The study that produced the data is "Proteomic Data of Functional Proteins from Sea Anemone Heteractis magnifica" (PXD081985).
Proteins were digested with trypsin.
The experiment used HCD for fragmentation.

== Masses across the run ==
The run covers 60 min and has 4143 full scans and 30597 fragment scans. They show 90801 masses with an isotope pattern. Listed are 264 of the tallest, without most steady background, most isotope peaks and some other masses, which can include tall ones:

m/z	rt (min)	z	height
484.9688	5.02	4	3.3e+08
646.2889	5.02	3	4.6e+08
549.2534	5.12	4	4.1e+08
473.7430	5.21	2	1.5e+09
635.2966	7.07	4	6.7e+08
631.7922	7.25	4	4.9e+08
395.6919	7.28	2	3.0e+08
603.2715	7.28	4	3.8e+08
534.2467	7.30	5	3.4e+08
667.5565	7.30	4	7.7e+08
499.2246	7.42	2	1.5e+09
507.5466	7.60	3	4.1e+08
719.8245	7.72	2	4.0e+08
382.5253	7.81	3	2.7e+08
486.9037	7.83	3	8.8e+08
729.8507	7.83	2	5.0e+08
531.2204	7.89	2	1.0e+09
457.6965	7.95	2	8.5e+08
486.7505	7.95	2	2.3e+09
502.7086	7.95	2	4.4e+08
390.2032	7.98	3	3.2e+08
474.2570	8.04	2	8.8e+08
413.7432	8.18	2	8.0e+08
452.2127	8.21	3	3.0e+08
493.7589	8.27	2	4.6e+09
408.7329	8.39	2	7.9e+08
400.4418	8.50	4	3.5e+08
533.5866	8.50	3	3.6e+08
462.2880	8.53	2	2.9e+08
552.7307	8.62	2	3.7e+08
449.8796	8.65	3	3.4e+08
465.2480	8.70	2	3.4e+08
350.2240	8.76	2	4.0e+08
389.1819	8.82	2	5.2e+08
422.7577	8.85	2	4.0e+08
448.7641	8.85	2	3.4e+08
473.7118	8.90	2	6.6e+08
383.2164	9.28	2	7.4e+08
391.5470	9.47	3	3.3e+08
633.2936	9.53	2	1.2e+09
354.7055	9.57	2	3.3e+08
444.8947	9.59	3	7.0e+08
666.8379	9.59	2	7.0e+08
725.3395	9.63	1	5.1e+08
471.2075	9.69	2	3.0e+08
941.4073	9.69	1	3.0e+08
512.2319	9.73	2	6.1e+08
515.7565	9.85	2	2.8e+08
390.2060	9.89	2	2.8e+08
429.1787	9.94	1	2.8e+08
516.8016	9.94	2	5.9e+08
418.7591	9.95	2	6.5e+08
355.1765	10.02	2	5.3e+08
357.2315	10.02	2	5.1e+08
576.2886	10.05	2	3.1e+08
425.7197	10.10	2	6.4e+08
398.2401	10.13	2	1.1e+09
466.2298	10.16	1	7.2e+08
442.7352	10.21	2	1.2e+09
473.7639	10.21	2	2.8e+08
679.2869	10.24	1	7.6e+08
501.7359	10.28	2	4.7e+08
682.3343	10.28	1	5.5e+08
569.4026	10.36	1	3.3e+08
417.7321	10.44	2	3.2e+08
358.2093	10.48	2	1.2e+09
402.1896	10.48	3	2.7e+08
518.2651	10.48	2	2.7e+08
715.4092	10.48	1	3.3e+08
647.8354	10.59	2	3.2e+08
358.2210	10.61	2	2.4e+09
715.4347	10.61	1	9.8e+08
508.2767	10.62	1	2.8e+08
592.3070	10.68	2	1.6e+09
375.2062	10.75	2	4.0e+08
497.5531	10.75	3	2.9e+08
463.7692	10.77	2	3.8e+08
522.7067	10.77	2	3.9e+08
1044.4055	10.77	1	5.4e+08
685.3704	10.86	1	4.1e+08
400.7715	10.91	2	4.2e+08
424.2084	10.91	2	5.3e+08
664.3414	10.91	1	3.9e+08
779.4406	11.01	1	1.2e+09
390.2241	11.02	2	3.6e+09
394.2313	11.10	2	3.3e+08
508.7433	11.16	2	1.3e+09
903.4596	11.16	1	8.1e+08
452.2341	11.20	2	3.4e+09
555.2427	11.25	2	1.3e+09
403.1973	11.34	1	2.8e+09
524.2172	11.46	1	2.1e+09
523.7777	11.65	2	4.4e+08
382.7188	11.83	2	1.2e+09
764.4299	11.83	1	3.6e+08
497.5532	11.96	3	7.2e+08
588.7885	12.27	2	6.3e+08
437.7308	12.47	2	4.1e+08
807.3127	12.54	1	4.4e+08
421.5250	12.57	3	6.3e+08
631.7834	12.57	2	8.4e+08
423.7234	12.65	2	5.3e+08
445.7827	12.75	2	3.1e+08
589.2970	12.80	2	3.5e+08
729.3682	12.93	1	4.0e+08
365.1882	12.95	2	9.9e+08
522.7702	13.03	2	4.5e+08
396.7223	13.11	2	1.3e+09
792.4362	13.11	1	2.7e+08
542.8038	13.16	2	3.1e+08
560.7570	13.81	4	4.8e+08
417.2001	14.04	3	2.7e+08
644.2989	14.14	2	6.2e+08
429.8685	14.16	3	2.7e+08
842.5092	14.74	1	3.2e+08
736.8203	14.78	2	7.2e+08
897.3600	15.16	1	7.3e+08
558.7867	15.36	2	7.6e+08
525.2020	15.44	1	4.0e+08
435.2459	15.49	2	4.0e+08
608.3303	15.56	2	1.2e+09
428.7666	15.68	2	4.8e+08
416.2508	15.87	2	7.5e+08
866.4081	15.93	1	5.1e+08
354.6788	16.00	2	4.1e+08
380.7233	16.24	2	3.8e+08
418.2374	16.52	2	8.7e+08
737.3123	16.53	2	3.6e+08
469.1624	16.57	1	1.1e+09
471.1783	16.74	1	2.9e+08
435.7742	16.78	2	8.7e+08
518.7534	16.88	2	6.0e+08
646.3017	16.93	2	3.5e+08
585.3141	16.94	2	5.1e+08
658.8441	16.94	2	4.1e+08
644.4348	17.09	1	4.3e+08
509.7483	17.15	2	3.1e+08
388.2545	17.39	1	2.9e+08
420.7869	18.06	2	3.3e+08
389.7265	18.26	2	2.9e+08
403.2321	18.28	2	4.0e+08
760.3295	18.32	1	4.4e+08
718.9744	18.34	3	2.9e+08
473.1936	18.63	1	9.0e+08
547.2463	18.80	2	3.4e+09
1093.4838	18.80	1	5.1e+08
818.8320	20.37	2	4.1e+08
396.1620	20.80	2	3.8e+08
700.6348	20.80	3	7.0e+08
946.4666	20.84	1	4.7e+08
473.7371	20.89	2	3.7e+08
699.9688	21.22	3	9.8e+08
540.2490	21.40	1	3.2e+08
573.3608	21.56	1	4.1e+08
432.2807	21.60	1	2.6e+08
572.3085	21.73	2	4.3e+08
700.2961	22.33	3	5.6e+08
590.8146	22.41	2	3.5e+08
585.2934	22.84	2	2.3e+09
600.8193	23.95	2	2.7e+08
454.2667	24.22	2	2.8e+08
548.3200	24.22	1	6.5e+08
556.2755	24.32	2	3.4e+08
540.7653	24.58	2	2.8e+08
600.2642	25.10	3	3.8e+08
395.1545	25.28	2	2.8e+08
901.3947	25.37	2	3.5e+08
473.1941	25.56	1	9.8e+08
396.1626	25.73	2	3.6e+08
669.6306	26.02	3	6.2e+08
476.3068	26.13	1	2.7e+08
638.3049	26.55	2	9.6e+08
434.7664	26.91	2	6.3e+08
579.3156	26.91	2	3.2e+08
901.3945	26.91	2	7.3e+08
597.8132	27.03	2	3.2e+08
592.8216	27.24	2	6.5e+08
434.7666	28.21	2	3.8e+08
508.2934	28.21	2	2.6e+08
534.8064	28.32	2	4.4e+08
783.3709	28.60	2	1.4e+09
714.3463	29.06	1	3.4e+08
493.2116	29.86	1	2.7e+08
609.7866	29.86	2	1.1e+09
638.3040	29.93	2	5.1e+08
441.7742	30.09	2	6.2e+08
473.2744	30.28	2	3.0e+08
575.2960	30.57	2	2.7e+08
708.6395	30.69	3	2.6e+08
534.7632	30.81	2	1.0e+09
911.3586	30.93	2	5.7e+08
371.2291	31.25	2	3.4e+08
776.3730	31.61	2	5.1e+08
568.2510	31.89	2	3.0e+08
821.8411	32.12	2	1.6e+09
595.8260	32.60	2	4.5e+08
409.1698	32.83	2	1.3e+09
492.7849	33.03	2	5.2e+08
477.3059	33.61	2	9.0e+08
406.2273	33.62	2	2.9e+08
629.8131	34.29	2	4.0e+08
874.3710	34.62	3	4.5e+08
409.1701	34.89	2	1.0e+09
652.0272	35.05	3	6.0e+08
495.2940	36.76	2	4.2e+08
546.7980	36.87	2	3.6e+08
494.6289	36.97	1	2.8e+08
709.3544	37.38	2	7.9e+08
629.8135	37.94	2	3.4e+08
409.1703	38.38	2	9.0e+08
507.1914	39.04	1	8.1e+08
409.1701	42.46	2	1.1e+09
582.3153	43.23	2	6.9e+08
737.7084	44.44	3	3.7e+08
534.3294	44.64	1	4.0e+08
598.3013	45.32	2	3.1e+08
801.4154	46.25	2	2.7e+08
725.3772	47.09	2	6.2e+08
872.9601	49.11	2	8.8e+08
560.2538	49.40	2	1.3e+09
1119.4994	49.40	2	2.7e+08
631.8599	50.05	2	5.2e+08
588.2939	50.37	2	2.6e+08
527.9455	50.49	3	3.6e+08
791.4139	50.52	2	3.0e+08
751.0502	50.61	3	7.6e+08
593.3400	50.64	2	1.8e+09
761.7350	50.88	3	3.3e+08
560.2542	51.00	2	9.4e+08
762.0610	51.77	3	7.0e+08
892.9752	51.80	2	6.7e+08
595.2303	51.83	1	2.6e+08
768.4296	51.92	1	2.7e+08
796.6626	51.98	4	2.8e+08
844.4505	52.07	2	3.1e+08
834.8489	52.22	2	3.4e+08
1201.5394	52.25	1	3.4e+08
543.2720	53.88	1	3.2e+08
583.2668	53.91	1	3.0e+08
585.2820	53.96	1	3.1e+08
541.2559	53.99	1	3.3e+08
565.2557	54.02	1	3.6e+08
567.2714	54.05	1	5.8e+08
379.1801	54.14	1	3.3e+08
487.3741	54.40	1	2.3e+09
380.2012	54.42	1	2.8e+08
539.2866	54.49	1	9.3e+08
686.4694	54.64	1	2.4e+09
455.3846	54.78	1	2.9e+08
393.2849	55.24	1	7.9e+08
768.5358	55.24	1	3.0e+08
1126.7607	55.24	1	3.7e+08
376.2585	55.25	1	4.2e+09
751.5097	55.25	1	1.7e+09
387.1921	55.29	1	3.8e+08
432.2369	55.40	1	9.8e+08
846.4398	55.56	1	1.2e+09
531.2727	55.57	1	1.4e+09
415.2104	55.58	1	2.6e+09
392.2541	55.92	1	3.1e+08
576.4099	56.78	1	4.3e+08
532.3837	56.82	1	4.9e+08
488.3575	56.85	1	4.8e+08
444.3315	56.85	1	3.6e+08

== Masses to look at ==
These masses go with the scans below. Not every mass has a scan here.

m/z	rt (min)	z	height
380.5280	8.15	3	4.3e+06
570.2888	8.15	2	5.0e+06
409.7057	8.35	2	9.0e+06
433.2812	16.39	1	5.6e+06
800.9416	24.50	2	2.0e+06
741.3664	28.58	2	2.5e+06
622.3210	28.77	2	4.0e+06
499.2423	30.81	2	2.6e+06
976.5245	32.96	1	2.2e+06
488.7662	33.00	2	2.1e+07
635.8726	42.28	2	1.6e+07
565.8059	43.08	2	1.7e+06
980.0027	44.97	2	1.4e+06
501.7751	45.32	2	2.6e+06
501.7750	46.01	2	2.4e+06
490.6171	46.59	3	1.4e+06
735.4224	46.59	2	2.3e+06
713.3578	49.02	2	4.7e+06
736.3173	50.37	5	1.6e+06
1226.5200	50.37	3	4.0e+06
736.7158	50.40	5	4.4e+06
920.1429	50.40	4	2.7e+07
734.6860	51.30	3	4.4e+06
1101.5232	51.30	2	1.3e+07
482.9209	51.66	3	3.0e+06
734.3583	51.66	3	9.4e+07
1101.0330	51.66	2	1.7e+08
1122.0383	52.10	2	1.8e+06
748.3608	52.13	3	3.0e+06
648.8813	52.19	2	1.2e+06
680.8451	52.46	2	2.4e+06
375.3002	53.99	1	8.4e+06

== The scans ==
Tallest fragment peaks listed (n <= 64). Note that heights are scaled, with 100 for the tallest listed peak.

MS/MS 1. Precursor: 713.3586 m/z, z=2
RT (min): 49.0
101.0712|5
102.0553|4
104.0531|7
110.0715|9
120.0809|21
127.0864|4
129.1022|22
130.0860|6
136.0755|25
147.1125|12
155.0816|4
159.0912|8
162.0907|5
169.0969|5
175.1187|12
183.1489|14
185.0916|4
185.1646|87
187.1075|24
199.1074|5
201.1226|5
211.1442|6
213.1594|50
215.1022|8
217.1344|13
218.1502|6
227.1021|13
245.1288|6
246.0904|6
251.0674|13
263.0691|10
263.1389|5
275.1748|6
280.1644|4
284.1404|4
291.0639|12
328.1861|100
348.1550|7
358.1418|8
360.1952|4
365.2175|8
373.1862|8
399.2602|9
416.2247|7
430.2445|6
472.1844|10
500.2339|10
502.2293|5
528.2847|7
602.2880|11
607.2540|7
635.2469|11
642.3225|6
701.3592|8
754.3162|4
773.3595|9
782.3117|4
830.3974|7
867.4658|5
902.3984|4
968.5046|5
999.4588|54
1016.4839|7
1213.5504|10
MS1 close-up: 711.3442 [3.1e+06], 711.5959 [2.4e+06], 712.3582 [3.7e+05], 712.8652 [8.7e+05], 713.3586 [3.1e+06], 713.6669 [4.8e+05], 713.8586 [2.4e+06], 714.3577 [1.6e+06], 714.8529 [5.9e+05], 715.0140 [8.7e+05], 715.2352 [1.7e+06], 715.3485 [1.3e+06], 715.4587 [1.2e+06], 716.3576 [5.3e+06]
Fragment annotation: y1 +K 147.1125 | y2 +A 218.1502 | y3 +F 365.2175 | y4 +Y 528.2847 | y5 +N 642.3225 | y6 +M 773.3595 | y7 +E 902.3984 | y8 +P 999.4588 | y8²⁺ 500.2339 | y10 +DV 1213.5504 | b2 +LV 213.1594 | b3 +D 328.1861 | y1-H2O 129.1022 | y1-NH3 130.0860 | y2-NH3 201.1226 | a2 185.1646 | VD-CO internal 187.1075 | PE-CO internal 199.1074 | VD internal 215.1022 | PE internal 227.1021 | MN internal 246.0904 | PEM internal 358.1418 | PEMN internal 472.1844 | PEMNY internal 635.2469 | PEMNYF internal 782.3117 | imm E 102.0553 | imm M 104.0531 | imm F 120.0809 | imm Y 136.0755
Ranked matches: {"LVDVPEMNYFAK": "99%"}

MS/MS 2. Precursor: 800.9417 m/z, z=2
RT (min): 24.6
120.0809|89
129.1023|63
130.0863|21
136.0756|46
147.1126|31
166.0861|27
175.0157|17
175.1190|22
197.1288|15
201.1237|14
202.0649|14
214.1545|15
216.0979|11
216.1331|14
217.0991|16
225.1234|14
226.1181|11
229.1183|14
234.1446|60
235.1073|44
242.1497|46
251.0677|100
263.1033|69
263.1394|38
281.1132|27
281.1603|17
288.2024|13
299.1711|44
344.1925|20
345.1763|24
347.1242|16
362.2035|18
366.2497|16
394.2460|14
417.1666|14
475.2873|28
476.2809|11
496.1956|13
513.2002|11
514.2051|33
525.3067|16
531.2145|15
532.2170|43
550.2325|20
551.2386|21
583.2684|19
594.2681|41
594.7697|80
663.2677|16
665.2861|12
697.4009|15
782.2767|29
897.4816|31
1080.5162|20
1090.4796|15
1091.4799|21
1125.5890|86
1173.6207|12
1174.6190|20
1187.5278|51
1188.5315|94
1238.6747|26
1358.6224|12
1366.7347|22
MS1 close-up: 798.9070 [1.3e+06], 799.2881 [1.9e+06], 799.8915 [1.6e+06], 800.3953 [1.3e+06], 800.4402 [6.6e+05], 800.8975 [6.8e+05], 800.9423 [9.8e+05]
Fragment annotation: y1 +K 147.1126 | y2 +S 234.1446 | y3 +Q 362.2035 | y4 +I 475.2873 | b6 697.4009 | b8 +AE 897.4816 | b10 +ID 1125.5890 | b11 +I 1238.6747 | b12 +Q 1366.7347 | y1-H2O 129.1023 | y1-NH3 130.0863 | y2-H2O 216.1331 | y3-H2O 344.1925 | y3-NH3 345.1763 | VAQ internal 299.1711
Ranked matches: {"RVAQLEAEIDIQSK selected as M+1": "90%"}

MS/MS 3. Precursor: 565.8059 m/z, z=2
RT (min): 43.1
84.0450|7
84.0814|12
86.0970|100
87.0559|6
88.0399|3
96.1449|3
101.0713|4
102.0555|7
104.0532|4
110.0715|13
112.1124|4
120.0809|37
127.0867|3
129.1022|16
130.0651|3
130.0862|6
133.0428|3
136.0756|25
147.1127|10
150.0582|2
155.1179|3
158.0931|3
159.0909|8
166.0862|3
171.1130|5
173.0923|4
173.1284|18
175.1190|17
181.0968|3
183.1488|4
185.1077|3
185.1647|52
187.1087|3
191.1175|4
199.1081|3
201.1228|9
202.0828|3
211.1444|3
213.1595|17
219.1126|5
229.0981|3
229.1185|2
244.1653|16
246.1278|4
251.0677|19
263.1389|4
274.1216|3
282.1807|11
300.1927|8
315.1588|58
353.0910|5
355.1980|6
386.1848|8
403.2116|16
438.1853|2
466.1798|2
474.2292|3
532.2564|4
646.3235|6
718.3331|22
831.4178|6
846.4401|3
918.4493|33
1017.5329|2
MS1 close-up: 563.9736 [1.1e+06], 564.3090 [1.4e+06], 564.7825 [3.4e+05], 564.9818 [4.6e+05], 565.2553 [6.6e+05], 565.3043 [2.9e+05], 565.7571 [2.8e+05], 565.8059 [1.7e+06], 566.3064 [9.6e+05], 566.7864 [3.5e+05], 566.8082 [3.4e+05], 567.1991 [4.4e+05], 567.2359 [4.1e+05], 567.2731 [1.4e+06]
Fragment annotation: y1 +R 175.1190 | y3 +PM 403.2116 | y4 +E 532.2564 | y5 +W 718.3331 | y6 +I 831.4178 | y7 +S 918.4493 | b2 +LV 213.1595 | b3 +S 300.1927 | y1-NH3 158.0931 | y3-NH3 386.1848 | b3-H2O 282.1807 | a2 185.1647 | SI-CO internal 173.1284 | VS internal 187.1087 | SI internal 201.1228 | PM internal 229.0981 | imm E-H2O 84.0450 | imm L/I 86.0970 | imm E 102.0555 | imm M 104.0532 | imm W 159.0909
Ranked matches: {"LVSIWEPMR": "99%"}

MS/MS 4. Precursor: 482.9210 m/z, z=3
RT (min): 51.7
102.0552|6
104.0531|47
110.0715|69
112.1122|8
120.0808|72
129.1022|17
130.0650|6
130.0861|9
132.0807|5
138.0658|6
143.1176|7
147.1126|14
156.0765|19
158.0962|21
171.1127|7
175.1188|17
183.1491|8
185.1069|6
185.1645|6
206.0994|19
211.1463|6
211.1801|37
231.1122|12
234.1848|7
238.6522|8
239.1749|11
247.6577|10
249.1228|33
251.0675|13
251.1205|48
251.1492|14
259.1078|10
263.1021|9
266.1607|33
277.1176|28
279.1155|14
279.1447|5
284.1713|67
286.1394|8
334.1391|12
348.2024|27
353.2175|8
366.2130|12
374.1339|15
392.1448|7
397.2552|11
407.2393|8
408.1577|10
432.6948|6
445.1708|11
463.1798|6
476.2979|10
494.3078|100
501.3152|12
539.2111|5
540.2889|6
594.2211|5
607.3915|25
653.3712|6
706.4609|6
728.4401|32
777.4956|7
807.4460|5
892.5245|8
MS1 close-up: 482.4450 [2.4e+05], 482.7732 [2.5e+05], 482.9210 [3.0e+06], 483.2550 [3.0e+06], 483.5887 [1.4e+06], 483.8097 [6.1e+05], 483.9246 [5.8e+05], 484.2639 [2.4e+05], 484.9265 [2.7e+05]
Fragment annotation: y1 +K 147.1126 | y2 +H 284.1713 | y3 +L 397.2552 | y4 +P 494.3078 | y4²⁺ 247.6577 | y5 +I 607.3915 | y6 +V 706.4609 | y7 +A 777.4956 | y8 +D 892.5245 | b2 +MF 279.1155 | b3 +E 408.1577 | y1-H2O 129.1022 | y1-NH3 130.0861 | y2-H2O 266.1607 | y4-H2O 476.2979 | a2 251.1205 | AV-CO internal 143.1176 | AV internal 171.1127 | FE-CO internal 249.1228 | LH internal 251.1492 | FE-H2O internal 259.1078 | FD internal 263.1021 | FE internal 277.1176 | DAV internal 286.1394 | FDA internal 334.1391 | PLH internal 348.2024 | EFD-H2O internal 374.1339 | EFD internal 392.1448 | EFDA internal 463.1798 | FEFD internal 539.2111 | imm E 102.0552 | imm M 104.0531 | imm H 110.0715 | imm F 120.0808
Ranked matches: {"MFEFDAVIPLHK": "99%"}

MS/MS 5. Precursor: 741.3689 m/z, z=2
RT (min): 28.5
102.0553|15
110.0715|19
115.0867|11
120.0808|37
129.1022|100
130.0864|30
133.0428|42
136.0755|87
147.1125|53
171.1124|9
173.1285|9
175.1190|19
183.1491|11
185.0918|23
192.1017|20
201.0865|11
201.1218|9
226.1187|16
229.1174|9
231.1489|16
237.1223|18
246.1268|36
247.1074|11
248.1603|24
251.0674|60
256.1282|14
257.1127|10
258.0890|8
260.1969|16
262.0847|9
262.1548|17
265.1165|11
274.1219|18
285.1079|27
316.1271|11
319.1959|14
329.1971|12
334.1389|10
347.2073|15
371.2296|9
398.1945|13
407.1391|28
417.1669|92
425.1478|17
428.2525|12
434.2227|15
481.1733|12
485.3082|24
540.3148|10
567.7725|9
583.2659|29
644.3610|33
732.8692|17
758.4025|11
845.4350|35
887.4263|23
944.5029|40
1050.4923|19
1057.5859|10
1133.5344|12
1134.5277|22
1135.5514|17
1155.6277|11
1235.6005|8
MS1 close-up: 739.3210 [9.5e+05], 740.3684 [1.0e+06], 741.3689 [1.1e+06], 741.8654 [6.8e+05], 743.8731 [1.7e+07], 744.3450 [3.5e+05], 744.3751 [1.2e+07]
Fragment annotation: y1 +K 147.1125 | y4 +GTE 434.2227 | y6 +PL 644.3610 | y7 +N 758.4025 | y8 +S 845.4350 | y9 +V 944.5029 | y10 +I 1057.5859 | b2 +YT 265.1165 | b3 +C(+57.02) 425.1478 | y1-H2O 129.1022 | y1-NH3 130.0864 | b2-H2O 247.1074 | b3-H2O 407.1391 | a2 237.1223 | imm E 102.0553 | imm C(cam) 133.0428 | imm Y 136.0755
Ranked matches: {"YTC(+57.02)IVSNPLGTEK": "98%"}

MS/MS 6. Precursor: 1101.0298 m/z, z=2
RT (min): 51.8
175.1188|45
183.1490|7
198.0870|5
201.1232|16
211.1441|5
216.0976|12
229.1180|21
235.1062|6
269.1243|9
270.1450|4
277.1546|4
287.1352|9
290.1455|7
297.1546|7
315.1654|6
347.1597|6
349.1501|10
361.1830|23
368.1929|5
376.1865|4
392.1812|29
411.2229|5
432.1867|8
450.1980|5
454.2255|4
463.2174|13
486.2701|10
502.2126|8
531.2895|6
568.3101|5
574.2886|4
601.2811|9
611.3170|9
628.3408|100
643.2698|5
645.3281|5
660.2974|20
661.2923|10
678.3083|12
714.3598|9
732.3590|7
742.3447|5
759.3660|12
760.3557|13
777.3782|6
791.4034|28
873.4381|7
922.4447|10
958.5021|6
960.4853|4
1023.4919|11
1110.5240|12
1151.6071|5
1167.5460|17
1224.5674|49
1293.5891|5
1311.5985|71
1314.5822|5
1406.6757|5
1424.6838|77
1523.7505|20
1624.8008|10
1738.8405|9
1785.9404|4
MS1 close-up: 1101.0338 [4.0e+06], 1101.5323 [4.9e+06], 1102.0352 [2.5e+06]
Fragment annotation: y1 +R 175.1188 | y2 +D 290.1455 | y3 +A 361.1830 | y5 +GI 531.2895 | y6 +P 628.3408 | y7 +Y 791.4034 | y8 +M 922.4447 | y9 +T 1023.4919 | y10 +S 1110.5240 | y11 +G 1167.5460 | y12 +G 1224.5674 | y13 +S 1311.5985 | y14 +L 1424.6838 | y15 +V 1523.7505 | y16 +T 1624.8008 | y17 +N 1738.8405 | b2 +DL 229.1180 | b3 +Y 392.1812 | b4 +A 463.2174 | b6 +NT 678.3083 | b7 +V 777.3782 | y6-NH3 611.3170 | y13-H2O 1293.5891 | y14-H2O 1406.6757 | b6-H2O 660.2974 | b7-H2O 759.3660 | b7-NH3 760.3557 | b8-NH3 873.4381 | a2 201.1232 | NT-H2O internal 198.0870 | NT internal 216.0976 | YA internal 235.1062 | ANT-H2O internal 269.1243 | LY internal 277.1546 | ANT internal 287.1352 | NTV-H2O internal 297.1546 | NTV internal 315.1654 | YAN internal 349.1501 | YANT internal 450.1980
Ranked matches: {"DLYANTVLSGGSTMYPGIADR": "99%"}

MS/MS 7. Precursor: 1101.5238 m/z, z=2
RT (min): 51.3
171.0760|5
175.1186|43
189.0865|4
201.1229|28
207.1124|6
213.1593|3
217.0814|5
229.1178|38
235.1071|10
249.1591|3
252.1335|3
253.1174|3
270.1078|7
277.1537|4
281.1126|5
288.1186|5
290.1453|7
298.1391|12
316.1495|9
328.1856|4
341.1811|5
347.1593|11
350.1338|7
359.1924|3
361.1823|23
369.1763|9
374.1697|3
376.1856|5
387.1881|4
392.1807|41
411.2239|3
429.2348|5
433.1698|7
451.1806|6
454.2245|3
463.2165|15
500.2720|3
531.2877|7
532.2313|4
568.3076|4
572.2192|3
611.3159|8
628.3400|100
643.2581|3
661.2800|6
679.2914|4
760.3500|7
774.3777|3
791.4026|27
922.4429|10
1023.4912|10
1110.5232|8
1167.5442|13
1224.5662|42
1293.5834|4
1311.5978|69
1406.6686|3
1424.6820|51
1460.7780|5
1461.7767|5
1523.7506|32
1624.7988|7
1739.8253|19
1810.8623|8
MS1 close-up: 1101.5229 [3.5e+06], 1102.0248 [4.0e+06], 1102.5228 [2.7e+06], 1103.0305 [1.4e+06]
Relative to scan 6, the neutral mass is about 0.99 Da heavier. Shared peaks include that scan's y9, y10, y11, y12, y13, y14, y15 and y16. Moved by the same mass: that scan's b6 to 679.2914, y17 to 1739.8253.
Fragment annotation: y1 +R 175.1186 | y2 +D 290.1453 | y3 +A 361.1823 | y5 +GI 531.2877 | y6 +P 628.3400 | y7 +Y 791.4026 | y8 +M 922.4429 | y9 +T 1023.4912 | y10 +S 1110.5232 | y11 +G 1167.5442 | y12 +G 1224.5662 | y13 +S 1311.5978 | y14 +L 1424.6820 | y15 +V 1523.7506 | y16 +T 1624.7988 | y17 +N(+0.98) 1739.8253 | y18 +A 1810.8623 | b2 +DL 229.1178 | b3 +Y 392.1807 | b4 +A 463.2165 | b6 +N(+0.98)T 679.2914 | y6-NH3 611.3159 | y7-NH3 774.3777 | y13-H2O 1293.5834 | y14-H2O 1406.6686 | b3-H2O 374.1697 | b6-H2O 661.2800 | b7-H2O 760.3500 | a2 201.1229 | ST-H2O internal 171.0760 | ST internal 189.0865 | YA-CO internal 207.1124 | VL internal 213.1593 | N(+0.98)T internal 217.0814 | YA internal 235.1071 | LY-CO internal 249.1591 | AN(+0.98)T-H2O internal 270.1078 | LY internal 277.1537 | AN(+0.98)T internal 288.1186 | N(+0.98)TV-H2O internal 298.1391 | N(+0.98)TV internal 316.1495 | YAN(+0.98) internal 350.1338 | AN(+0.98)TV internal 387.1881 | N(+0.98)TVL internal 429.2348 | YAN(+0.98)T internal 451.1806
Ranked matches: {"DLYAN(+0.98)TVLSGGSTMYPGIADR": "99%"}

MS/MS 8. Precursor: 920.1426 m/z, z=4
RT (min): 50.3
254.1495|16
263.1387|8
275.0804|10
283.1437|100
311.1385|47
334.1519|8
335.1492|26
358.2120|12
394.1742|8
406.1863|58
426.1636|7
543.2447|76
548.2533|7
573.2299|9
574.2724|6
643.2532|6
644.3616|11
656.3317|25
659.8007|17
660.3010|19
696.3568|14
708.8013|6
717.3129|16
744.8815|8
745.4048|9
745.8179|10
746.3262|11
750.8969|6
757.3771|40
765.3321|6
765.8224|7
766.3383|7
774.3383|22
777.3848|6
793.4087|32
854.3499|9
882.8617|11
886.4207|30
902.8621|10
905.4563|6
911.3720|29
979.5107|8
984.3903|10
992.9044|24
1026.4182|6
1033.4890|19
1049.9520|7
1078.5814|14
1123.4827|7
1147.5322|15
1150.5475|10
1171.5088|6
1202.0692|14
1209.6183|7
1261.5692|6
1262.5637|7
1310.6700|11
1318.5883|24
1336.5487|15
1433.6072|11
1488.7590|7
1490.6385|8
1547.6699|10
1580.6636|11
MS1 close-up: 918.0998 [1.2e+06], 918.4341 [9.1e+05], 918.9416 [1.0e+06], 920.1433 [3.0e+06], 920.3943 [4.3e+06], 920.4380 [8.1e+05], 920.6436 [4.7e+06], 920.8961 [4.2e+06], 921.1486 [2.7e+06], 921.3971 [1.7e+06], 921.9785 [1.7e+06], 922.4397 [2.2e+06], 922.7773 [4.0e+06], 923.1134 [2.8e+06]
Fragment annotation: y2 +C(+57.02)R 335.1492 | y3 +A 406.1863 | y4 +H 543.2447 | y5 +L 656.3317 | y6 +T 757.3771 | y7 +E 886.4207 | y8 +F 1033.4890 | y9 +N 1147.5322 | y9²⁺ 574.2724 | y10 +N 1261.5692 | y11 +G 1318.5883 | y11²⁺ 659.8007 | y13 +GN(+0.98) 1490.6385 | y13²⁺ 745.8179 | y14 +G 1547.6699 | y14²⁺ 774.3383 | y15²⁺ +C(+57.02) 854.3499 | y16²⁺ +G 882.8617 | y17²⁺ +G 911.3720 | y18²⁺ +Y 992.9044 | y21²⁺ +PFI 1171.5088 | b2 +FY 311.1385 | b4 +FD 573.2299 | b11 1336.5487 | b12 +P 1433.6072 | b12²⁺ 717.3129 | b13 +F 1580.6636 | y14-H2O²⁺ 765.3321 | y14-NH3²⁺ 765.8224 | y17-NH3²⁺ 902.8621 | y18-NH3²⁺ 984.3903 | b12-NH3²⁺ 708.8013 | a2 283.1437 | GGC(+57.02) internal 275.0804 | PFI internal 358.2120 | YFD internal 426.1636 | y11²⁺ 13C 660.3010 | y13²⁺ 13C 746.3262 | y10 13C 1262.5637
Ranked matches: {"FYFDSETGKC(+57.02)TPFIYGGC(+57.02)GGN(+0.98)GNNFETLHAC(+57.02)R": "98%"}

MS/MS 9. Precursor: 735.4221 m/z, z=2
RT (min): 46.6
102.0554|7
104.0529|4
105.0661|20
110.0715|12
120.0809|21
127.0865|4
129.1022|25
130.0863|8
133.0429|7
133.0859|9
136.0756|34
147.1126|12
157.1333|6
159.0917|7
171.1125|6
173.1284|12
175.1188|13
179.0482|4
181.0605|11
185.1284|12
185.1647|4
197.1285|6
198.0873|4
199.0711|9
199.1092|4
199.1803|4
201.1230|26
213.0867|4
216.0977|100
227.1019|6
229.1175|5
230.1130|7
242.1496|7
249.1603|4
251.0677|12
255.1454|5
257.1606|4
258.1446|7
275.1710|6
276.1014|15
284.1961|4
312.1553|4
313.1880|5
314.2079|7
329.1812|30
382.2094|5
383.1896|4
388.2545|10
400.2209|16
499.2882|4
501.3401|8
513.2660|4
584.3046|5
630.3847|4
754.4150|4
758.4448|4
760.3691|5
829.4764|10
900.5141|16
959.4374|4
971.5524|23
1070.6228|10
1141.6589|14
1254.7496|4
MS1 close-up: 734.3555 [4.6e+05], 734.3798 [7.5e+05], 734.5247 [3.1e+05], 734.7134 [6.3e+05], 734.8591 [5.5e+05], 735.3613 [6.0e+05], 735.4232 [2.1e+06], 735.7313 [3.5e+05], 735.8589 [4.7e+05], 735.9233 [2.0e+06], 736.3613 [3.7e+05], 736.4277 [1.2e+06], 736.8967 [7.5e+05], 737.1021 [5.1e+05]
Fragment annotation: y1 +K 147.1126 | y2 +Q 275.1710 | y3 +L 388.2545 | y4 +L 501.3401 | y5 +E 630.3847 | y6 +Q 758.4448 | y7 +A 829.4764 | y8 +A 900.5141 | y9 +A 971.5524 | y10 +V 1070.6228 | y11 +A 1141.6589 | y12 +I 1254.7496 | b2 +SQ 216.0977 | b3 +I 329.1812 | b4 +A 400.2209 | b5 +V 499.2882 | y1-H2O 129.1022 | y1-NH3 130.0863 | y2-H2O 257.1606 | y2-NH3 258.1446 | b2-H2O 198.0873 | b2-NH3 199.0711 | b3-NH3 312.1553 | b4-H2O 382.2094 | b4-NH3 383.1896 | IA-CO internal 157.1333 | AV internal 171.1125 | IA internal 185.1284 | QI internal 242.1496 | IAV internal 284.1961 | QIA internal 313.1880 | imm E 102.0554
Ranked matches: {"SQIAVAAAQELLQK": "99%"}

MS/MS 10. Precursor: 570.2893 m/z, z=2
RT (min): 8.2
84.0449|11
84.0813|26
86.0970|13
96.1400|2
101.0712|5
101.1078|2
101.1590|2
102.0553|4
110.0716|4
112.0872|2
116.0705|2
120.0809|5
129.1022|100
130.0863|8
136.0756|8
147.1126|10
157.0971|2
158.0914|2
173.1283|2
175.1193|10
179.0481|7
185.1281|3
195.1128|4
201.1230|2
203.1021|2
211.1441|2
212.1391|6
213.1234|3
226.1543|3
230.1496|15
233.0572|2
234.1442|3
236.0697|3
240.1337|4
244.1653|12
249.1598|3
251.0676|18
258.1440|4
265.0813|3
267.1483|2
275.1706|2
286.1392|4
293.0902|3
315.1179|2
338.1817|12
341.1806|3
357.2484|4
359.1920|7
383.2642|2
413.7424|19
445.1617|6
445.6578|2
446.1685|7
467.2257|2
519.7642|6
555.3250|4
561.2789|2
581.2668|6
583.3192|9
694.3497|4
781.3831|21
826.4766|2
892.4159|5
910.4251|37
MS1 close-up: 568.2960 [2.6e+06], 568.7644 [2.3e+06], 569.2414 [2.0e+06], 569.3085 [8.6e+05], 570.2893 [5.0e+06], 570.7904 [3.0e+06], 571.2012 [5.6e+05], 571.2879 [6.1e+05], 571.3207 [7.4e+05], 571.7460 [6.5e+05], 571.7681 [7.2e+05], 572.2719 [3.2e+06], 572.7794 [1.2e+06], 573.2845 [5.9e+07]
Fragment annotation: y1 +R 175.1193 | y2 +Y 338.1817 | y3 +E 467.2257 | y4 +N 581.2668 | y5 +I 694.3497 | y6 +S 781.3831 | y7 +E 910.4251 | y8²⁺ +K 519.7642 | b2 +TK 230.1496 | b3 +E 359.1920 | y1-NH3 158.0914 | y7-H2O 892.4159 | b2-H2O 212.1391 | b2-NH3 213.1234 | b3-H2O 341.1806 | precursor-H2O²⁺ 561.2789 | imm E-H2O 84.0449 | imm K-NH3 84.0813 | imm L/I 86.0970 | imm K 101.1078 | imm E 102.0553 | imm R-NH3 112.0872 | imm Y 136.0756
Ranked matches: {"TKESINEYR": "99%"}

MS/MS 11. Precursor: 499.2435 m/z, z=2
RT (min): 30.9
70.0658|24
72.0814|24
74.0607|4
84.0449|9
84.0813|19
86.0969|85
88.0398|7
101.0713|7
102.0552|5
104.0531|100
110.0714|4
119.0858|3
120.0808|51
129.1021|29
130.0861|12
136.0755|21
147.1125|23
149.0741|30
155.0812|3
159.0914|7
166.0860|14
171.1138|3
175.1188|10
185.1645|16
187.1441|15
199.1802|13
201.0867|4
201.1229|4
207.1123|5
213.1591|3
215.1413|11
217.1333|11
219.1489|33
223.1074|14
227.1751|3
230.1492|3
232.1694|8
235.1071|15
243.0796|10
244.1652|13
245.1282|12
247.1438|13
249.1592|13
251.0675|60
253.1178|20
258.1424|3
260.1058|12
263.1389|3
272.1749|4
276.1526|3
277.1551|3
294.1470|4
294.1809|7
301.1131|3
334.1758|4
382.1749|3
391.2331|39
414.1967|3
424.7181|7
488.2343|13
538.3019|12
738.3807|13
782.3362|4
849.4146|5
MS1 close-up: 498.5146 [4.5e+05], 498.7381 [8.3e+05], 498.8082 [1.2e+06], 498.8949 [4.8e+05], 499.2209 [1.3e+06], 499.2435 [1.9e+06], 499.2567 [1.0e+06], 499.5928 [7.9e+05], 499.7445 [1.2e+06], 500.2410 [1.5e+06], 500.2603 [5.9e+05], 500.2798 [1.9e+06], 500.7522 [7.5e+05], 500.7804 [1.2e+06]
Fragment annotation: y1 +K 147.1125 | y2 +F 294.1809 | y3 +P 391.2331 | y4 +F 538.3019 | y5²⁺ +E 334.1758 | y6 +A 738.3807 | b2 +MQ 260.1058 | y1-H2O 129.1021 | y1-NH3 130.0861 | y2-NH3 277.1551 | y7-NH3 849.4146 | y7-H2O²⁺ 424.7181 | b2-NH3 243.0796 | imm P 70.0658 | imm E-H2O 84.0449 | imm K-NH3 84.0813 | imm Q 101.0713 | imm E 102.0552 | imm M 104.0531 | imm F 120.0808
Ranked matches: {"MQAEFPFK": "99%"}

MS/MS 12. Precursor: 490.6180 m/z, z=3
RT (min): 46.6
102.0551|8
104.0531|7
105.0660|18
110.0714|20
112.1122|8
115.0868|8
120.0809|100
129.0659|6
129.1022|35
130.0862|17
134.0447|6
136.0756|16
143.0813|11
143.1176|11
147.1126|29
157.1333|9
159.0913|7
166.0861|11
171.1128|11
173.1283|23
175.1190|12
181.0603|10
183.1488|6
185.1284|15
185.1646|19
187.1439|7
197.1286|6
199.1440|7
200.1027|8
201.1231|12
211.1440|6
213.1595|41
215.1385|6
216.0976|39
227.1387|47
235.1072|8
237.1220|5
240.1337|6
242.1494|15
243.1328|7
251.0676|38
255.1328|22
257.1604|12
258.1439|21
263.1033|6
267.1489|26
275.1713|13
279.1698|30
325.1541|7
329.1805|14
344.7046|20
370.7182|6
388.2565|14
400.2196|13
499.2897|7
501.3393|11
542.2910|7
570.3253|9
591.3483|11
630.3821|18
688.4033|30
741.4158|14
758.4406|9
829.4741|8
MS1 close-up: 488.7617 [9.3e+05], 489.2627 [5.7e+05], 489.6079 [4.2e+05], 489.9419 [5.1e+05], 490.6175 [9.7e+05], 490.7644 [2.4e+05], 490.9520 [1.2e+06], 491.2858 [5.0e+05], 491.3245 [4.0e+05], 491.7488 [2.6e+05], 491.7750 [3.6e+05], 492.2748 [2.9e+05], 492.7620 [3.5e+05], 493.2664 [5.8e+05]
The same neutral mass as scan 9, in a different charge state and at about the same time. Recurring here: that scan's b5, y1, y2, y3, y4, y5, y6 and y7.
Fragment annotation: y1 +K 147.1126 | y2 +Q 275.1713 | y3 +L 388.2565 | y4 +L 501.3393 | y5 +E 630.3821 | y6 +Q 758.4406 | y7 +A 829.4741 | b2 +SQ 216.0976 | b3 +I 329.1805 | b4 +A 400.2196 | b5 +V 499.2897 | b6 +A 570.3253 | y1-H2O 129.1022 | y1-NH3 130.0862 | y2-H2O 257.1604 | y2-NH3 258.1439 | y6-NH3 741.4158 | y6-H2O²⁺ 370.7182 | AVA internal 242.1494 | imm E 102.0551
Ranked matches: {"SQIAVAAAQELLQK": "99%"}

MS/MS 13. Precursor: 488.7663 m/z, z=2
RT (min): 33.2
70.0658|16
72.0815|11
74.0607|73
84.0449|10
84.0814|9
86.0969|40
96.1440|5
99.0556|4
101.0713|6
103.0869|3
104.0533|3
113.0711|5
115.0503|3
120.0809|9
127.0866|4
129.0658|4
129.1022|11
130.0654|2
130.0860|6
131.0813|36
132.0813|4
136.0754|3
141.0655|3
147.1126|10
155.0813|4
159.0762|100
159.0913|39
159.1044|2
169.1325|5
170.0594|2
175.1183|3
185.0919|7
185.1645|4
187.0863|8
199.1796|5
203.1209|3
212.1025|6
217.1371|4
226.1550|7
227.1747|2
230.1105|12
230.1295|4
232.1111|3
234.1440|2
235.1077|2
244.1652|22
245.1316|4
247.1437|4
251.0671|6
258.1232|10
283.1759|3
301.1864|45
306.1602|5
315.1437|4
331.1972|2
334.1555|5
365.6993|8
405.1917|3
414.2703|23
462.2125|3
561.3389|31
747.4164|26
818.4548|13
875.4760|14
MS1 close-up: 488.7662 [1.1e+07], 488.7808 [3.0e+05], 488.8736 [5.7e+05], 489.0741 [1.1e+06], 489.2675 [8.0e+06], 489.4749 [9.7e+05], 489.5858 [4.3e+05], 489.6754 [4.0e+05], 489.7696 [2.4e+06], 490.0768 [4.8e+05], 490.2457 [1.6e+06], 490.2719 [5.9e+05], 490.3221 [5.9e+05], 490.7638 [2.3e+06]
Fragment annotation: y1 +K 147.1126 | y2 +P 244.1652 | y3 +G 301.1864 | y4 +L 414.2703 | y5 +F 561.3389 | y6 +W 747.4164 | y7 +A 818.4548 | y8 +G 875.4760 | b2 +TG 159.0762 | b3 +A 230.1105 | y1-H2O 129.1022 | y1-NH3 130.0860 | y2-H2O 226.1550 | y3-H2O 283.1759 | y6-NH3²⁺ 365.6993 | b2-H2O 141.0655 | b3-H2O 212.1025 | a1 74.0607 | a2 131.0813 | GA-CO internal 101.0713 | GP-CO internal 127.0866 | GA internal 129.0658 | GP internal 155.0813 | AW-CO internal 230.1295 | AW internal 258.1232 | WF-CO internal 306.1602 | GAW internal 315.1437 | WF internal 334.1555 | AWF internal 405.1917 | GAWF internal 462.2125 | imm P 70.0658 | imm K-NH3 84.0814 | imm L/I 86.0969 | imm F 120.0809 | imm W 159.0913
Ranked matches: {"TGAWFLGPK": "99%"}

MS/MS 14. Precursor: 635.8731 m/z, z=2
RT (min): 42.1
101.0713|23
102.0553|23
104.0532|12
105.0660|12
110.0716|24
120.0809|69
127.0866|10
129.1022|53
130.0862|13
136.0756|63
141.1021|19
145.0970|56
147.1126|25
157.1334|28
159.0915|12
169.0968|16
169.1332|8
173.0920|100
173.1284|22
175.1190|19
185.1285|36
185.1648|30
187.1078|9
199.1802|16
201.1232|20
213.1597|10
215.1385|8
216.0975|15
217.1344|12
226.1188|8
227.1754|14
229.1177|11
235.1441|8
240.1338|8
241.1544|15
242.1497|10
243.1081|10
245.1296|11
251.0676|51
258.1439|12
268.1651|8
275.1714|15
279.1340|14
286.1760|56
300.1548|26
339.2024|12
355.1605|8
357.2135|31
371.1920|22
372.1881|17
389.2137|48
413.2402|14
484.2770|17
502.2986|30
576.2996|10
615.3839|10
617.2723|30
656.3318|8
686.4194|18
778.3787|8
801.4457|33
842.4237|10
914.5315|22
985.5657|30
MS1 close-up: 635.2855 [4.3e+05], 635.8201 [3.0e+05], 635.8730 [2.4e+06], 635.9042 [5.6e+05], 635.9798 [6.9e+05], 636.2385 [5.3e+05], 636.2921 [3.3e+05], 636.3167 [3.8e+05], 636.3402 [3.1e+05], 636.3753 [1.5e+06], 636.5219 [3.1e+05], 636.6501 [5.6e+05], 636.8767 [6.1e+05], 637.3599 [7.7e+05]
Fragment annotation: y1 +K 147.1126 | y2 +Q 275.1714 | y3 +N 389.2137 | y4 +I 502.2986 | y5 +I 615.3839 | y6 +A 686.4194 | y7 +D 801.4457 | y8 +I 914.5315 | y9 +A 985.5657 | b2 +TA 173.0920 | b3 +I 286.1760 | b4 +A 357.2135 | y1-H2O 129.1022 | y1-NH3 130.0862 | y2-NH3 258.1439 | y3-NH3 372.1881 | y9-H2O²⁺ 484.2770 | b3-H2O 268.1651 | b4-H2O 339.2024 | a2 145.0970 | AID internal 300.1548 | AIDA internal 371.1920 | IAID internal 413.2402 | imm Q 101.0713
Ranked matches: {"TAIAIDAIINQK": "99%"}

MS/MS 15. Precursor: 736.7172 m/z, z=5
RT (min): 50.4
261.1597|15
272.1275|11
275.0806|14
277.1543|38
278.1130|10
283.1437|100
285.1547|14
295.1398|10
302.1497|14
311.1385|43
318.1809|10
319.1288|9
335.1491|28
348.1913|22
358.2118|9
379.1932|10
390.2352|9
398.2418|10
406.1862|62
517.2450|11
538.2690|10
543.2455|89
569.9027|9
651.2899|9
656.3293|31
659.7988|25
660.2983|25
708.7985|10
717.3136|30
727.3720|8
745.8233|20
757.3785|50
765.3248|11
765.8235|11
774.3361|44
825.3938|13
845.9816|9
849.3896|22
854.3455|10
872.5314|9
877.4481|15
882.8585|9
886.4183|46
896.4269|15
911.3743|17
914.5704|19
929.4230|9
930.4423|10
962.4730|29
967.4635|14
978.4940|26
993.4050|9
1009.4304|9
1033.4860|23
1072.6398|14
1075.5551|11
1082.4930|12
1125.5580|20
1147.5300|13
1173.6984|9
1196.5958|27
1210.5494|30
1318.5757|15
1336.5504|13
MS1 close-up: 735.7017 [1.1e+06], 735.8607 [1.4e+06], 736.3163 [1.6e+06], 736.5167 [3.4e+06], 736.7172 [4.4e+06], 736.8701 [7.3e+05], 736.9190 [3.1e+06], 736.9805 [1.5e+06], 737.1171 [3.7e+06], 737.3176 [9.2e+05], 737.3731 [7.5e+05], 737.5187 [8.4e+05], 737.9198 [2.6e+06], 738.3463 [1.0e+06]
Fragment annotation: y2 +C(+57.02)R 335.1491 | y3 +A 406.1862 | y4 +H 543.2455 | y4²⁺ 272.1275 | y5 +L 656.3293 | y6 +T 757.3785 | y6²⁺ 379.1932 | y7 +E 886.4183 | y8 +F 1033.4860 | y8²⁺ 517.2450 | y9 +N 1147.5300 | y11²⁺ +GN 659.7988 | y13²⁺ +GN(+0.98) 745.8233 | y14²⁺ +G 774.3361 | y15²⁺ +C(+57.02) 854.3455 | y15³⁺ 569.9027 | y16²⁺ +G 882.8585 | y17²⁺ +G 911.3743 | b2 +FY 311.1385 | b11 1336.5504 | y11-NH3²⁺ 651.2899 | y14-H2O²⁺ 765.3248 | y14-NH3²⁺ 765.8235 | b12-NH3²⁺ 708.7985 | a2 283.1437 | FI internal 261.1597 | GGC(+57.02) internal 275.0806 | IY internal 277.1543 | YGG internal 278.1130 | PFI internal 358.2118 | y11²⁺ 13C 660.2983
Ranked matches: {"FYFDSETGKC(+57.02)TPFIYGGC(+57.02)GGN(+0.98)GNNFETLHAC(+57.02)R selected as M+2": "90%"}

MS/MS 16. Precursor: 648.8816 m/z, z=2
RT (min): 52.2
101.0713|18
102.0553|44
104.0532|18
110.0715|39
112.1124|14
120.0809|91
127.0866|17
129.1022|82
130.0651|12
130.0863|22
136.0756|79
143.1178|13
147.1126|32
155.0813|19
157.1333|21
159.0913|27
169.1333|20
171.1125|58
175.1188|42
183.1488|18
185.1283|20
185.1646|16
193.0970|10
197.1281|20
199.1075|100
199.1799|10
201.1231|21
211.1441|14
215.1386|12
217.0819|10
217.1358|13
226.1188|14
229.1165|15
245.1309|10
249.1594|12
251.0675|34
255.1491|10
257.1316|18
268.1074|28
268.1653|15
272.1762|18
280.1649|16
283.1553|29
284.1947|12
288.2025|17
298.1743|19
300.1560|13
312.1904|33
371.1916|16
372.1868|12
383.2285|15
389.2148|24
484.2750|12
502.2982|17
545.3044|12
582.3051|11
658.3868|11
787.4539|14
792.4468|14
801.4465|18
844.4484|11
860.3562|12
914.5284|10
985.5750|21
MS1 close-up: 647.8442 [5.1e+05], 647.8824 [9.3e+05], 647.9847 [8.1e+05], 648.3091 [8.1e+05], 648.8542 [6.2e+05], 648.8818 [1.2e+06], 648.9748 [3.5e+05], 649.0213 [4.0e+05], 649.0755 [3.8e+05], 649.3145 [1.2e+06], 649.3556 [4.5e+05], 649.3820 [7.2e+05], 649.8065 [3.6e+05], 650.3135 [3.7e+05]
Relative to scan 14, the neutral mass is about 26.02 Da heavier. Shared peaks include that scan's y1, y3, y4, y7, y8 and y9. Moved by the same mass: that scan's b2 to 199.1075, b3 to 312.1904, b4 to 383.2285.
Fragment annotation: y1 +K 147.1126 | y3 +NQ 389.2148 | y4 +I 502.2982 | y7 +DAI 801.4465 | y8 +I 914.5284 | y9 +A 985.5750 | b2 +(+26.02)-TA 199.1075 | b3 +I 312.1904 | b4 +A 383.2285 | y1-H2O 129.1022 | y1-NH3 130.0863 | y3-NH3 372.1868 | a2 171.1125 | a3 284.1947 | AID internal 300.1560 | AIDA internal 371.1916 | imm Q 101.0713
Ranked matches: {"(+26.02)-TAIAIDAIINQK": "80%", "something else": "20%"}

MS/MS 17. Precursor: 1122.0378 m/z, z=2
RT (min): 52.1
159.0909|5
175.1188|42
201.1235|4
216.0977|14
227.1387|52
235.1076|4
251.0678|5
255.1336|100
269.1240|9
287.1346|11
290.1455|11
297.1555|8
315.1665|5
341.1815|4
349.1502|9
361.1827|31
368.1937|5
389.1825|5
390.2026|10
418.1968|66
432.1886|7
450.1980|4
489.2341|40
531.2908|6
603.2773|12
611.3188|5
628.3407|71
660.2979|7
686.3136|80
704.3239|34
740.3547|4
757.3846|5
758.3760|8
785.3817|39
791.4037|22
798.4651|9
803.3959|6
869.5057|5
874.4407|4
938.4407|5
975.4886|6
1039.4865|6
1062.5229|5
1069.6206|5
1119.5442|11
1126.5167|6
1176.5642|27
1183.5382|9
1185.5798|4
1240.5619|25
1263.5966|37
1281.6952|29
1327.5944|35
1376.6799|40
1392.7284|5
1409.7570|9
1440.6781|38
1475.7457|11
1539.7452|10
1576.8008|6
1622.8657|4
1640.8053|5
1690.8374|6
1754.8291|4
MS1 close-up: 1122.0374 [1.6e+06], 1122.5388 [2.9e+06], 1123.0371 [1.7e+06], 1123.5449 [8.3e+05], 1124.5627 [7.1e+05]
Compared with scan 6, this peptide measures about 42.02 Da heavier. Recurring here: scan 6's y1, y2, y3, y5, y6 and y7.
Fragment annotation: y1 +R 175.1188 | y2 +D 290.1455 | y3 +A 361.1827 | y5 +GI 531.2908 | y6 +P 628.3407 | y7 +Y 791.4037 | y8 +M(+15.99) 938.4407 | y9 +T 1039.4865 | y10 +S 1126.5167 | y11 +G 1183.5382 | y12 +G 1240.5619 | y13 +S 1327.5944 | y14 +L 1440.6781 | y15 +V 1539.7452 | y16 +T 1640.8053 | y17 +N 1754.8291 | b2 +(+26.02)-DL 255.1336 | b3 +Y 418.1968 | b4 +A 489.2341 | b5 +N 603.2773 | b6 +T 704.3239 | b7 +V 803.3959 | y6-NH3 611.3188 | y8-CH4SO 874.4407 | y9-CH4SO 975.4886 | y10-CH4SO 1062.5229 | y11-CH4SO 1119.5442 | y12-CH4SO 1176.5642 | y13-CH4SO 1263.5966 | y14-CH4SO 1376.6799 | y15-CH4SO 1475.7457 | y16-CH4SO 1576.8008 | y17-CH4SO 1690.8374 | b6-H2O 686.3136 | b7-H2O 785.3817 | a2 227.1387 | a3 390.2026 | TV internal 201.1235 | NT internal 216.0977 | YA internal 235.1076 | ANT-H2O internal 269.1240 | ANT internal 287.1346 | NTV-H2O internal 297.1555 | NTV internal 315.1665 | YAN internal 349.1502 | YANT internal 450.1980
Ranked matches: {"(+26.02)-DLYANTVLSGGSTM(+15.99)YPGIADR": "90%"}

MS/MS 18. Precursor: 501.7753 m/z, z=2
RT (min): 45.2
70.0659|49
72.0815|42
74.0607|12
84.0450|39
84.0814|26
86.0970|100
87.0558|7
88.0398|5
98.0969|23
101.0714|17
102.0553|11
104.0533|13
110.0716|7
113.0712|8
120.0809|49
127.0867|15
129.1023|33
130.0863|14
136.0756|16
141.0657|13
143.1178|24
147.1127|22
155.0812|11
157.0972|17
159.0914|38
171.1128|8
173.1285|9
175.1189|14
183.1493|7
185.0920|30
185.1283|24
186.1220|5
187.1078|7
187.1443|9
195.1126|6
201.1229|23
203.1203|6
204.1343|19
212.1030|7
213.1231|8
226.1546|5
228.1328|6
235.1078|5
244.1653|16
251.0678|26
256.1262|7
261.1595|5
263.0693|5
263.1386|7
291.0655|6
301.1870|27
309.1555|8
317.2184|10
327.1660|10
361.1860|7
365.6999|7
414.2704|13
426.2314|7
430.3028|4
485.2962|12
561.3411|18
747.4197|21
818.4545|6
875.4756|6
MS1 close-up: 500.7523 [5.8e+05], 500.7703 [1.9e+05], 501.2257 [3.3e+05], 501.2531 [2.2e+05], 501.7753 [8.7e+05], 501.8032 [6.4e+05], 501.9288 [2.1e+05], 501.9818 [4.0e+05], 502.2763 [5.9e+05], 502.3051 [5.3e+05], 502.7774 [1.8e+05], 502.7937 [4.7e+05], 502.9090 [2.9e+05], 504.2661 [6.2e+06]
Compared with scan 13, the neutral mass is about 26.02 Da heavier. Recurring here: scan 13's y1, y2, y3, y4, y5, y6, y7 and y8. Shifted by that mass: scan 13's b2 to 185.0920, b3 to 256.1262.
Fragment annotation: y1 +K 147.1127 | y2 +P 244.1653 | y3 +G 301.1870 | y4 +L 414.2704 | y5 +F 561.3411 | y6 +W 747.4197 | y7 +A 818.4545 | y8 +G 875.4756 | b2 +(+26.02)-TG 185.0920 | b3 +A 256.1262 | y1-H2O 129.1023 | y1-NH3 130.0863 | y2-H2O 226.1546 | y6-NH3²⁺ 365.6999 | a2 157.0972 | a3 228.1328 | GP-CO internal 127.0867 | LG-CO internal 143.1178 | GP internal 155.0812 | LG internal 171.1128 | FL internal 261.1595 | imm P 70.0659 | imm T 74.0607 | imm K-NH3 84.0814 | imm L/I 86.0970 | imm F 120.0809 | imm W 159.0914
Ranked matches: {"(+26.02)-TGAWFLGPK": "80%", "something else": "20%"}

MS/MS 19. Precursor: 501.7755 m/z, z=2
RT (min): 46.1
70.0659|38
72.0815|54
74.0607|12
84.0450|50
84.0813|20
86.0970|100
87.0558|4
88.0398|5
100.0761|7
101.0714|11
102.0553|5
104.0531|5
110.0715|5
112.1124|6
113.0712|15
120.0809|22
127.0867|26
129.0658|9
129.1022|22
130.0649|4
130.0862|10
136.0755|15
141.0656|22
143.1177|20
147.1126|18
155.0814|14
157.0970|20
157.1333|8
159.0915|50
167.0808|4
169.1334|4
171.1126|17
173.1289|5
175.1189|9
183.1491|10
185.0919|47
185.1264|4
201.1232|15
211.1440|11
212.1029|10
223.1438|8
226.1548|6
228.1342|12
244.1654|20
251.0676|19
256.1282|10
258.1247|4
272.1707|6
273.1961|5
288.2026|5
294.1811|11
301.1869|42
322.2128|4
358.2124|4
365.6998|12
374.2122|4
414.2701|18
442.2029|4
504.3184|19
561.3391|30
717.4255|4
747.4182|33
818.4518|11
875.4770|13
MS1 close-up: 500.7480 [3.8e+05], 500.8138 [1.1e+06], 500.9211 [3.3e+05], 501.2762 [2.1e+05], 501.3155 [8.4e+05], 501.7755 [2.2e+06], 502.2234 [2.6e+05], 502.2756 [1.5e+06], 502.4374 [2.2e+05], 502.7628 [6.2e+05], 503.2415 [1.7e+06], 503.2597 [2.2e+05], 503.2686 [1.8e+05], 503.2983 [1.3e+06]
Relative to scan 13, this peptide measures about 26.02 Da heavier. The peaks in common include that scan's y1, y2, y3, y4, y5, y6, y7 and y8. Moved by the same mass: that scan's b2 to 185.0919, b3 to 256.1282.
Fragment annotation: y1 +K 147.1126 | y2 +P 244.1654 | y3 +G 301.1869 | y4 +L 414.2701 | y5 +F 561.3391 | y6 +W 747.4182 | y6²⁺ 374.2122 | y7 +A 818.4518 | y8 +G 875.4770 | b2 +(+26.02)-TG 185.0919 | b3 +A 256.1282 | y1-H2O 129.1022 | y1-NH3 130.0862 | y2-H2O 226.1548 | y6-NH3²⁺ 365.6998 | b2-H2O 167.0808 | a1 100.0761 | a2 157.0970 | a3 228.1342 | GA-CO internal 101.0714 | GP-CO internal 127.0867 | GA internal 129.0658 | LG-CO internal 143.1177 | GP internal 155.0814 | LG internal 171.1126 | AW internal 258.1247 | imm P 70.0659 | imm T 74.0607 | imm K-NH3 84.0813 | imm L/I 86.0970 | imm F 120.0809 | imm W 159.0915
Ranked matches: {"(+26.02)-TGAWFLGPK": "85%", "something else": "15%"}

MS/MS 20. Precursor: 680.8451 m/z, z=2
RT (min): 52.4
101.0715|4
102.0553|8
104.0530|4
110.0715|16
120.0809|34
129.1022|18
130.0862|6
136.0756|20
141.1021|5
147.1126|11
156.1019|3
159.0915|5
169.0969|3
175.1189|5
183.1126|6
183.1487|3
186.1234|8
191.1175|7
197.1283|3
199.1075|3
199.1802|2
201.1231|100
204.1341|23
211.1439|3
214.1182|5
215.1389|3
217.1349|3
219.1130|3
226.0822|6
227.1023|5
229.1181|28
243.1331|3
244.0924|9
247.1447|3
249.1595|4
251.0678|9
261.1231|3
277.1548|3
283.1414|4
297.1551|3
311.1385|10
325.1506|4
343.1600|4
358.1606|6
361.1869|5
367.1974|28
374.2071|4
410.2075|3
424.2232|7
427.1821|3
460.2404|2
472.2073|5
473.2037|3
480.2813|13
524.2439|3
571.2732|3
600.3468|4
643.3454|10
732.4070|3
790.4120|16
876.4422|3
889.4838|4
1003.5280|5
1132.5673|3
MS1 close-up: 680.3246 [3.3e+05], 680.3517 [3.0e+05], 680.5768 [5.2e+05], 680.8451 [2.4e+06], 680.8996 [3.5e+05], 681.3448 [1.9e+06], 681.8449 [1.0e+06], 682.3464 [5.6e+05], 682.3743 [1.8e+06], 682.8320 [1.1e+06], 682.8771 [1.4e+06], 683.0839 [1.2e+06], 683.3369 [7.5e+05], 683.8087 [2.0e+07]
Fragment annotation: y1 +K 147.1126 | y2 +G 204.1341 | y3 +Y 367.1974 | y4 +L 480.2813 | y5 +Y 643.3454 | y6 +F 790.4120 | y7 +V 889.4838 | y8 +N 1003.5280 | y9 +E 1132.5673 | b2 +DL 229.1181 | b3 +E 358.1606 | b4 +N 472.2073 | b5 +V 571.2732 | y1-H2O 129.1022 | y1-NH3 130.0862 | y2-H2O 186.1234 | a2 201.1231 | NV internal 214.1182 | LE-CO internal 215.1389 | EN-H2O internal 226.0822 | LE internal 243.1331 | EN internal 244.0924 | VF internal 247.1447 | YL-CO internal 249.1595 | YL internal 277.1548 | FY-CO internal 283.1414 | FY internal 311.1385 | ENV-H2O internal 325.1506 | ENV internal 343.1600 | NVF internal 361.1869 | VFY internal 410.2075 | FYL internal 424.2232 | imm E 102.0553 | imm F 120.0809 | imm Y 136.0756
Ranked matches: {"DLENVFYLYGK": "99%"}

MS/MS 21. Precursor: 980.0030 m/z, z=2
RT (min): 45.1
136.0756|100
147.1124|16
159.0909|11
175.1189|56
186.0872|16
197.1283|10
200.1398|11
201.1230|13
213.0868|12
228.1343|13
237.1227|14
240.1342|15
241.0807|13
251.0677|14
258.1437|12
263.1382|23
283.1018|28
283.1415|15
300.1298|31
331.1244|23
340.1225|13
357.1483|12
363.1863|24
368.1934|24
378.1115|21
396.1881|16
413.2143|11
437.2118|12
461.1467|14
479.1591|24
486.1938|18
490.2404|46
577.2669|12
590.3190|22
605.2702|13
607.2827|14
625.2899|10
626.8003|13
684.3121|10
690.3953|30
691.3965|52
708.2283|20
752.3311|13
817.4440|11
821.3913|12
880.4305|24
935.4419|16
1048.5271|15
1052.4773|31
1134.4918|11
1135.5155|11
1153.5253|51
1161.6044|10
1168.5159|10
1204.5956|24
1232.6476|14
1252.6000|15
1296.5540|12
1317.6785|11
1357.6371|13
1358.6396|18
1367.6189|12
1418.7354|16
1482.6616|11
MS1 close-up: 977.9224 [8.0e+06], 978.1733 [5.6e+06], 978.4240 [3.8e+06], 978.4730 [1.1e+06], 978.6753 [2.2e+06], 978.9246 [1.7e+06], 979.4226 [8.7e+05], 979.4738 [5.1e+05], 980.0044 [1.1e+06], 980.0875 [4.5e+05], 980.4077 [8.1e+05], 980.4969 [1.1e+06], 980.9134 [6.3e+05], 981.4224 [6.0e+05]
Fragment annotation: y1 +K 147.1124 | y3 +SE 363.1863 | y5 +NL 590.3190 | y7 +NI 817.4440 | y10 +C(+57.02)NL 1204.5956 | y11 +I 1317.6785 | y12 +T 1418.7354 | b2 +QG 186.0872 | b3 +N 300.1298 | b4 +I 413.2143 | y2-H2O 258.1437 | b3-NH3 283.1018 | b4-NH3 396.1881 | b6-NH3 625.2899
Ranked matches: {"QGNIQTIC(+57.02)NLNINLSEK": "99%"}

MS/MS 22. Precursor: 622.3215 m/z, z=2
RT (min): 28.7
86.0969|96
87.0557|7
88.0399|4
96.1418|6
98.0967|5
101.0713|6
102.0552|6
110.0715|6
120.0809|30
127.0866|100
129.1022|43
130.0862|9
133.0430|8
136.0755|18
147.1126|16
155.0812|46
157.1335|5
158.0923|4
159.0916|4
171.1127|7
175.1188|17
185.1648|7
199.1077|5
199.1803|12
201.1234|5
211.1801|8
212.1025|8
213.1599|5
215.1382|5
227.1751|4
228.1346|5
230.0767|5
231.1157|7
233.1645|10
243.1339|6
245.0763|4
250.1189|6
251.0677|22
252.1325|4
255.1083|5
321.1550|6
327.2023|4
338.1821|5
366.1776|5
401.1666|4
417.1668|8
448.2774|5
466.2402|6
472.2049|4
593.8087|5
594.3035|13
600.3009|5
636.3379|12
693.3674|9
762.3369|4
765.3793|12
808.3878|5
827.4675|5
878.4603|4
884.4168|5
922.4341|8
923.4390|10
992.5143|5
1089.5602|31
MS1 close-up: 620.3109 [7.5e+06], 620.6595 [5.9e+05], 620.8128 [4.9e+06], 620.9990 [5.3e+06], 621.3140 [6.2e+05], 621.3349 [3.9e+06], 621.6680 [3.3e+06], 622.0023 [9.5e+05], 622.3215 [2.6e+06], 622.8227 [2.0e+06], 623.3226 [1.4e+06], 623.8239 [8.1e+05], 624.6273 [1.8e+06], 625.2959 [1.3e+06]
Fragment annotation: y1 +K 147.1126 | y4 +TSL 448.2774 | y6 +GM 636.3379 | y7 +E 765.3793 | y8 +I 878.4603 | y9 +N 992.5143 | y10 +P 1089.5602 | y11²⁺ +P 593.8087 | b2 +GP 155.0812 | b3 +P 252.1325 | b4 +N 366.1776 | y1-H2O 129.1022 | y1-NH3 130.0862 | a2 127.0866 | a4 338.1821 | SL internal 201.1234 | PN internal 212.1025 | IE-CO internal 215.1382 | NI internal 228.1346 | IE internal 243.1339 | imm L/I 86.0969 | imm N 87.0557 | imm E 102.0552
Ranked matches: {"GPPNIEGMTSLK": "99%"}

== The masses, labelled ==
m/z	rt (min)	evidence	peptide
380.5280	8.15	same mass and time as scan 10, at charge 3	TKESINEYR
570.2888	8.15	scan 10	TKESINEYR
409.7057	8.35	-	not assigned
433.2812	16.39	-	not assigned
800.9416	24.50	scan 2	RVAQLEAEIDIQSK selected as M+1
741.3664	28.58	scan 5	YTC(+57.02)IVSNPLGTEK
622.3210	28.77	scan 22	GPPNIEGMTSLK
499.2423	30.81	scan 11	MQAEFPFK
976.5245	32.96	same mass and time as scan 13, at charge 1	TGAWFLGPK
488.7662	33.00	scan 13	TGAWFLGPK
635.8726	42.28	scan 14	TAIAIDAIINQK
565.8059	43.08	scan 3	LVSIWEPMR
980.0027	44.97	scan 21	QGNIQTIC(+57.02)NLNINLSEK
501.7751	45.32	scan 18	(+26.02)-TGAWFLGPK (uncertain)
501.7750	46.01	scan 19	(+26.02)-TGAWFLGPK
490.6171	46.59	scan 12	SQIAVAAAQELLQK
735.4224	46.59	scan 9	SQIAVAAAQELLQK
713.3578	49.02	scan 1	LVDVPEMNYFAK
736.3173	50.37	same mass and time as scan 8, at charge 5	FYFDSETGKC(+57.02)TPFIYGGC(+57.02)GGN(+0.98)GNNFETLHAC(+57.02)R
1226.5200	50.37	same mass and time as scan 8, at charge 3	FYFDSETGKC(+57.02)TPFIYGGC(+57.02)GGN(+0.98)GNNFETLHAC(+57.02)R
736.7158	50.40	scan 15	FYFDSETGKC(+57.02)TPFIYGGC(+57.02)GGN(+0.98)GNNFETLHAC(+57.02)R selected as M+2
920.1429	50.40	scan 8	FYFDSETGKC(+57.02)TPFIYGGC(+57.02)GGN(+0.98)GNNFETLHAC(+57.02)R
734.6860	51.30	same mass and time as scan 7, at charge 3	DLYAN(+0.98)TVLSGGSTMYPGIADR
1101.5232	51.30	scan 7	DLYAN(+0.98)TVLSGGSTMYPGIADR
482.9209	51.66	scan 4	MFEFDAVIPLHK
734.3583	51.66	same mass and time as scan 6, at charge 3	DLYANTVLSGGSTMYPGIADR
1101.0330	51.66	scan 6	DLYANTVLSGGSTMYPGIADR
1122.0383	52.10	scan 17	(+26.02)-DLYANTVLSGGSTM(+15.99)YPGIADR
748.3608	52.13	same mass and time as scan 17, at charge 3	(+26.02)-DLYANTVLSGGSTM(+15.99)YPGIADR
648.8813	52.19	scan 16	(+26.02)-TAIAIDAIINQK (uncertain)
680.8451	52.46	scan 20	DLENVFYLYGK
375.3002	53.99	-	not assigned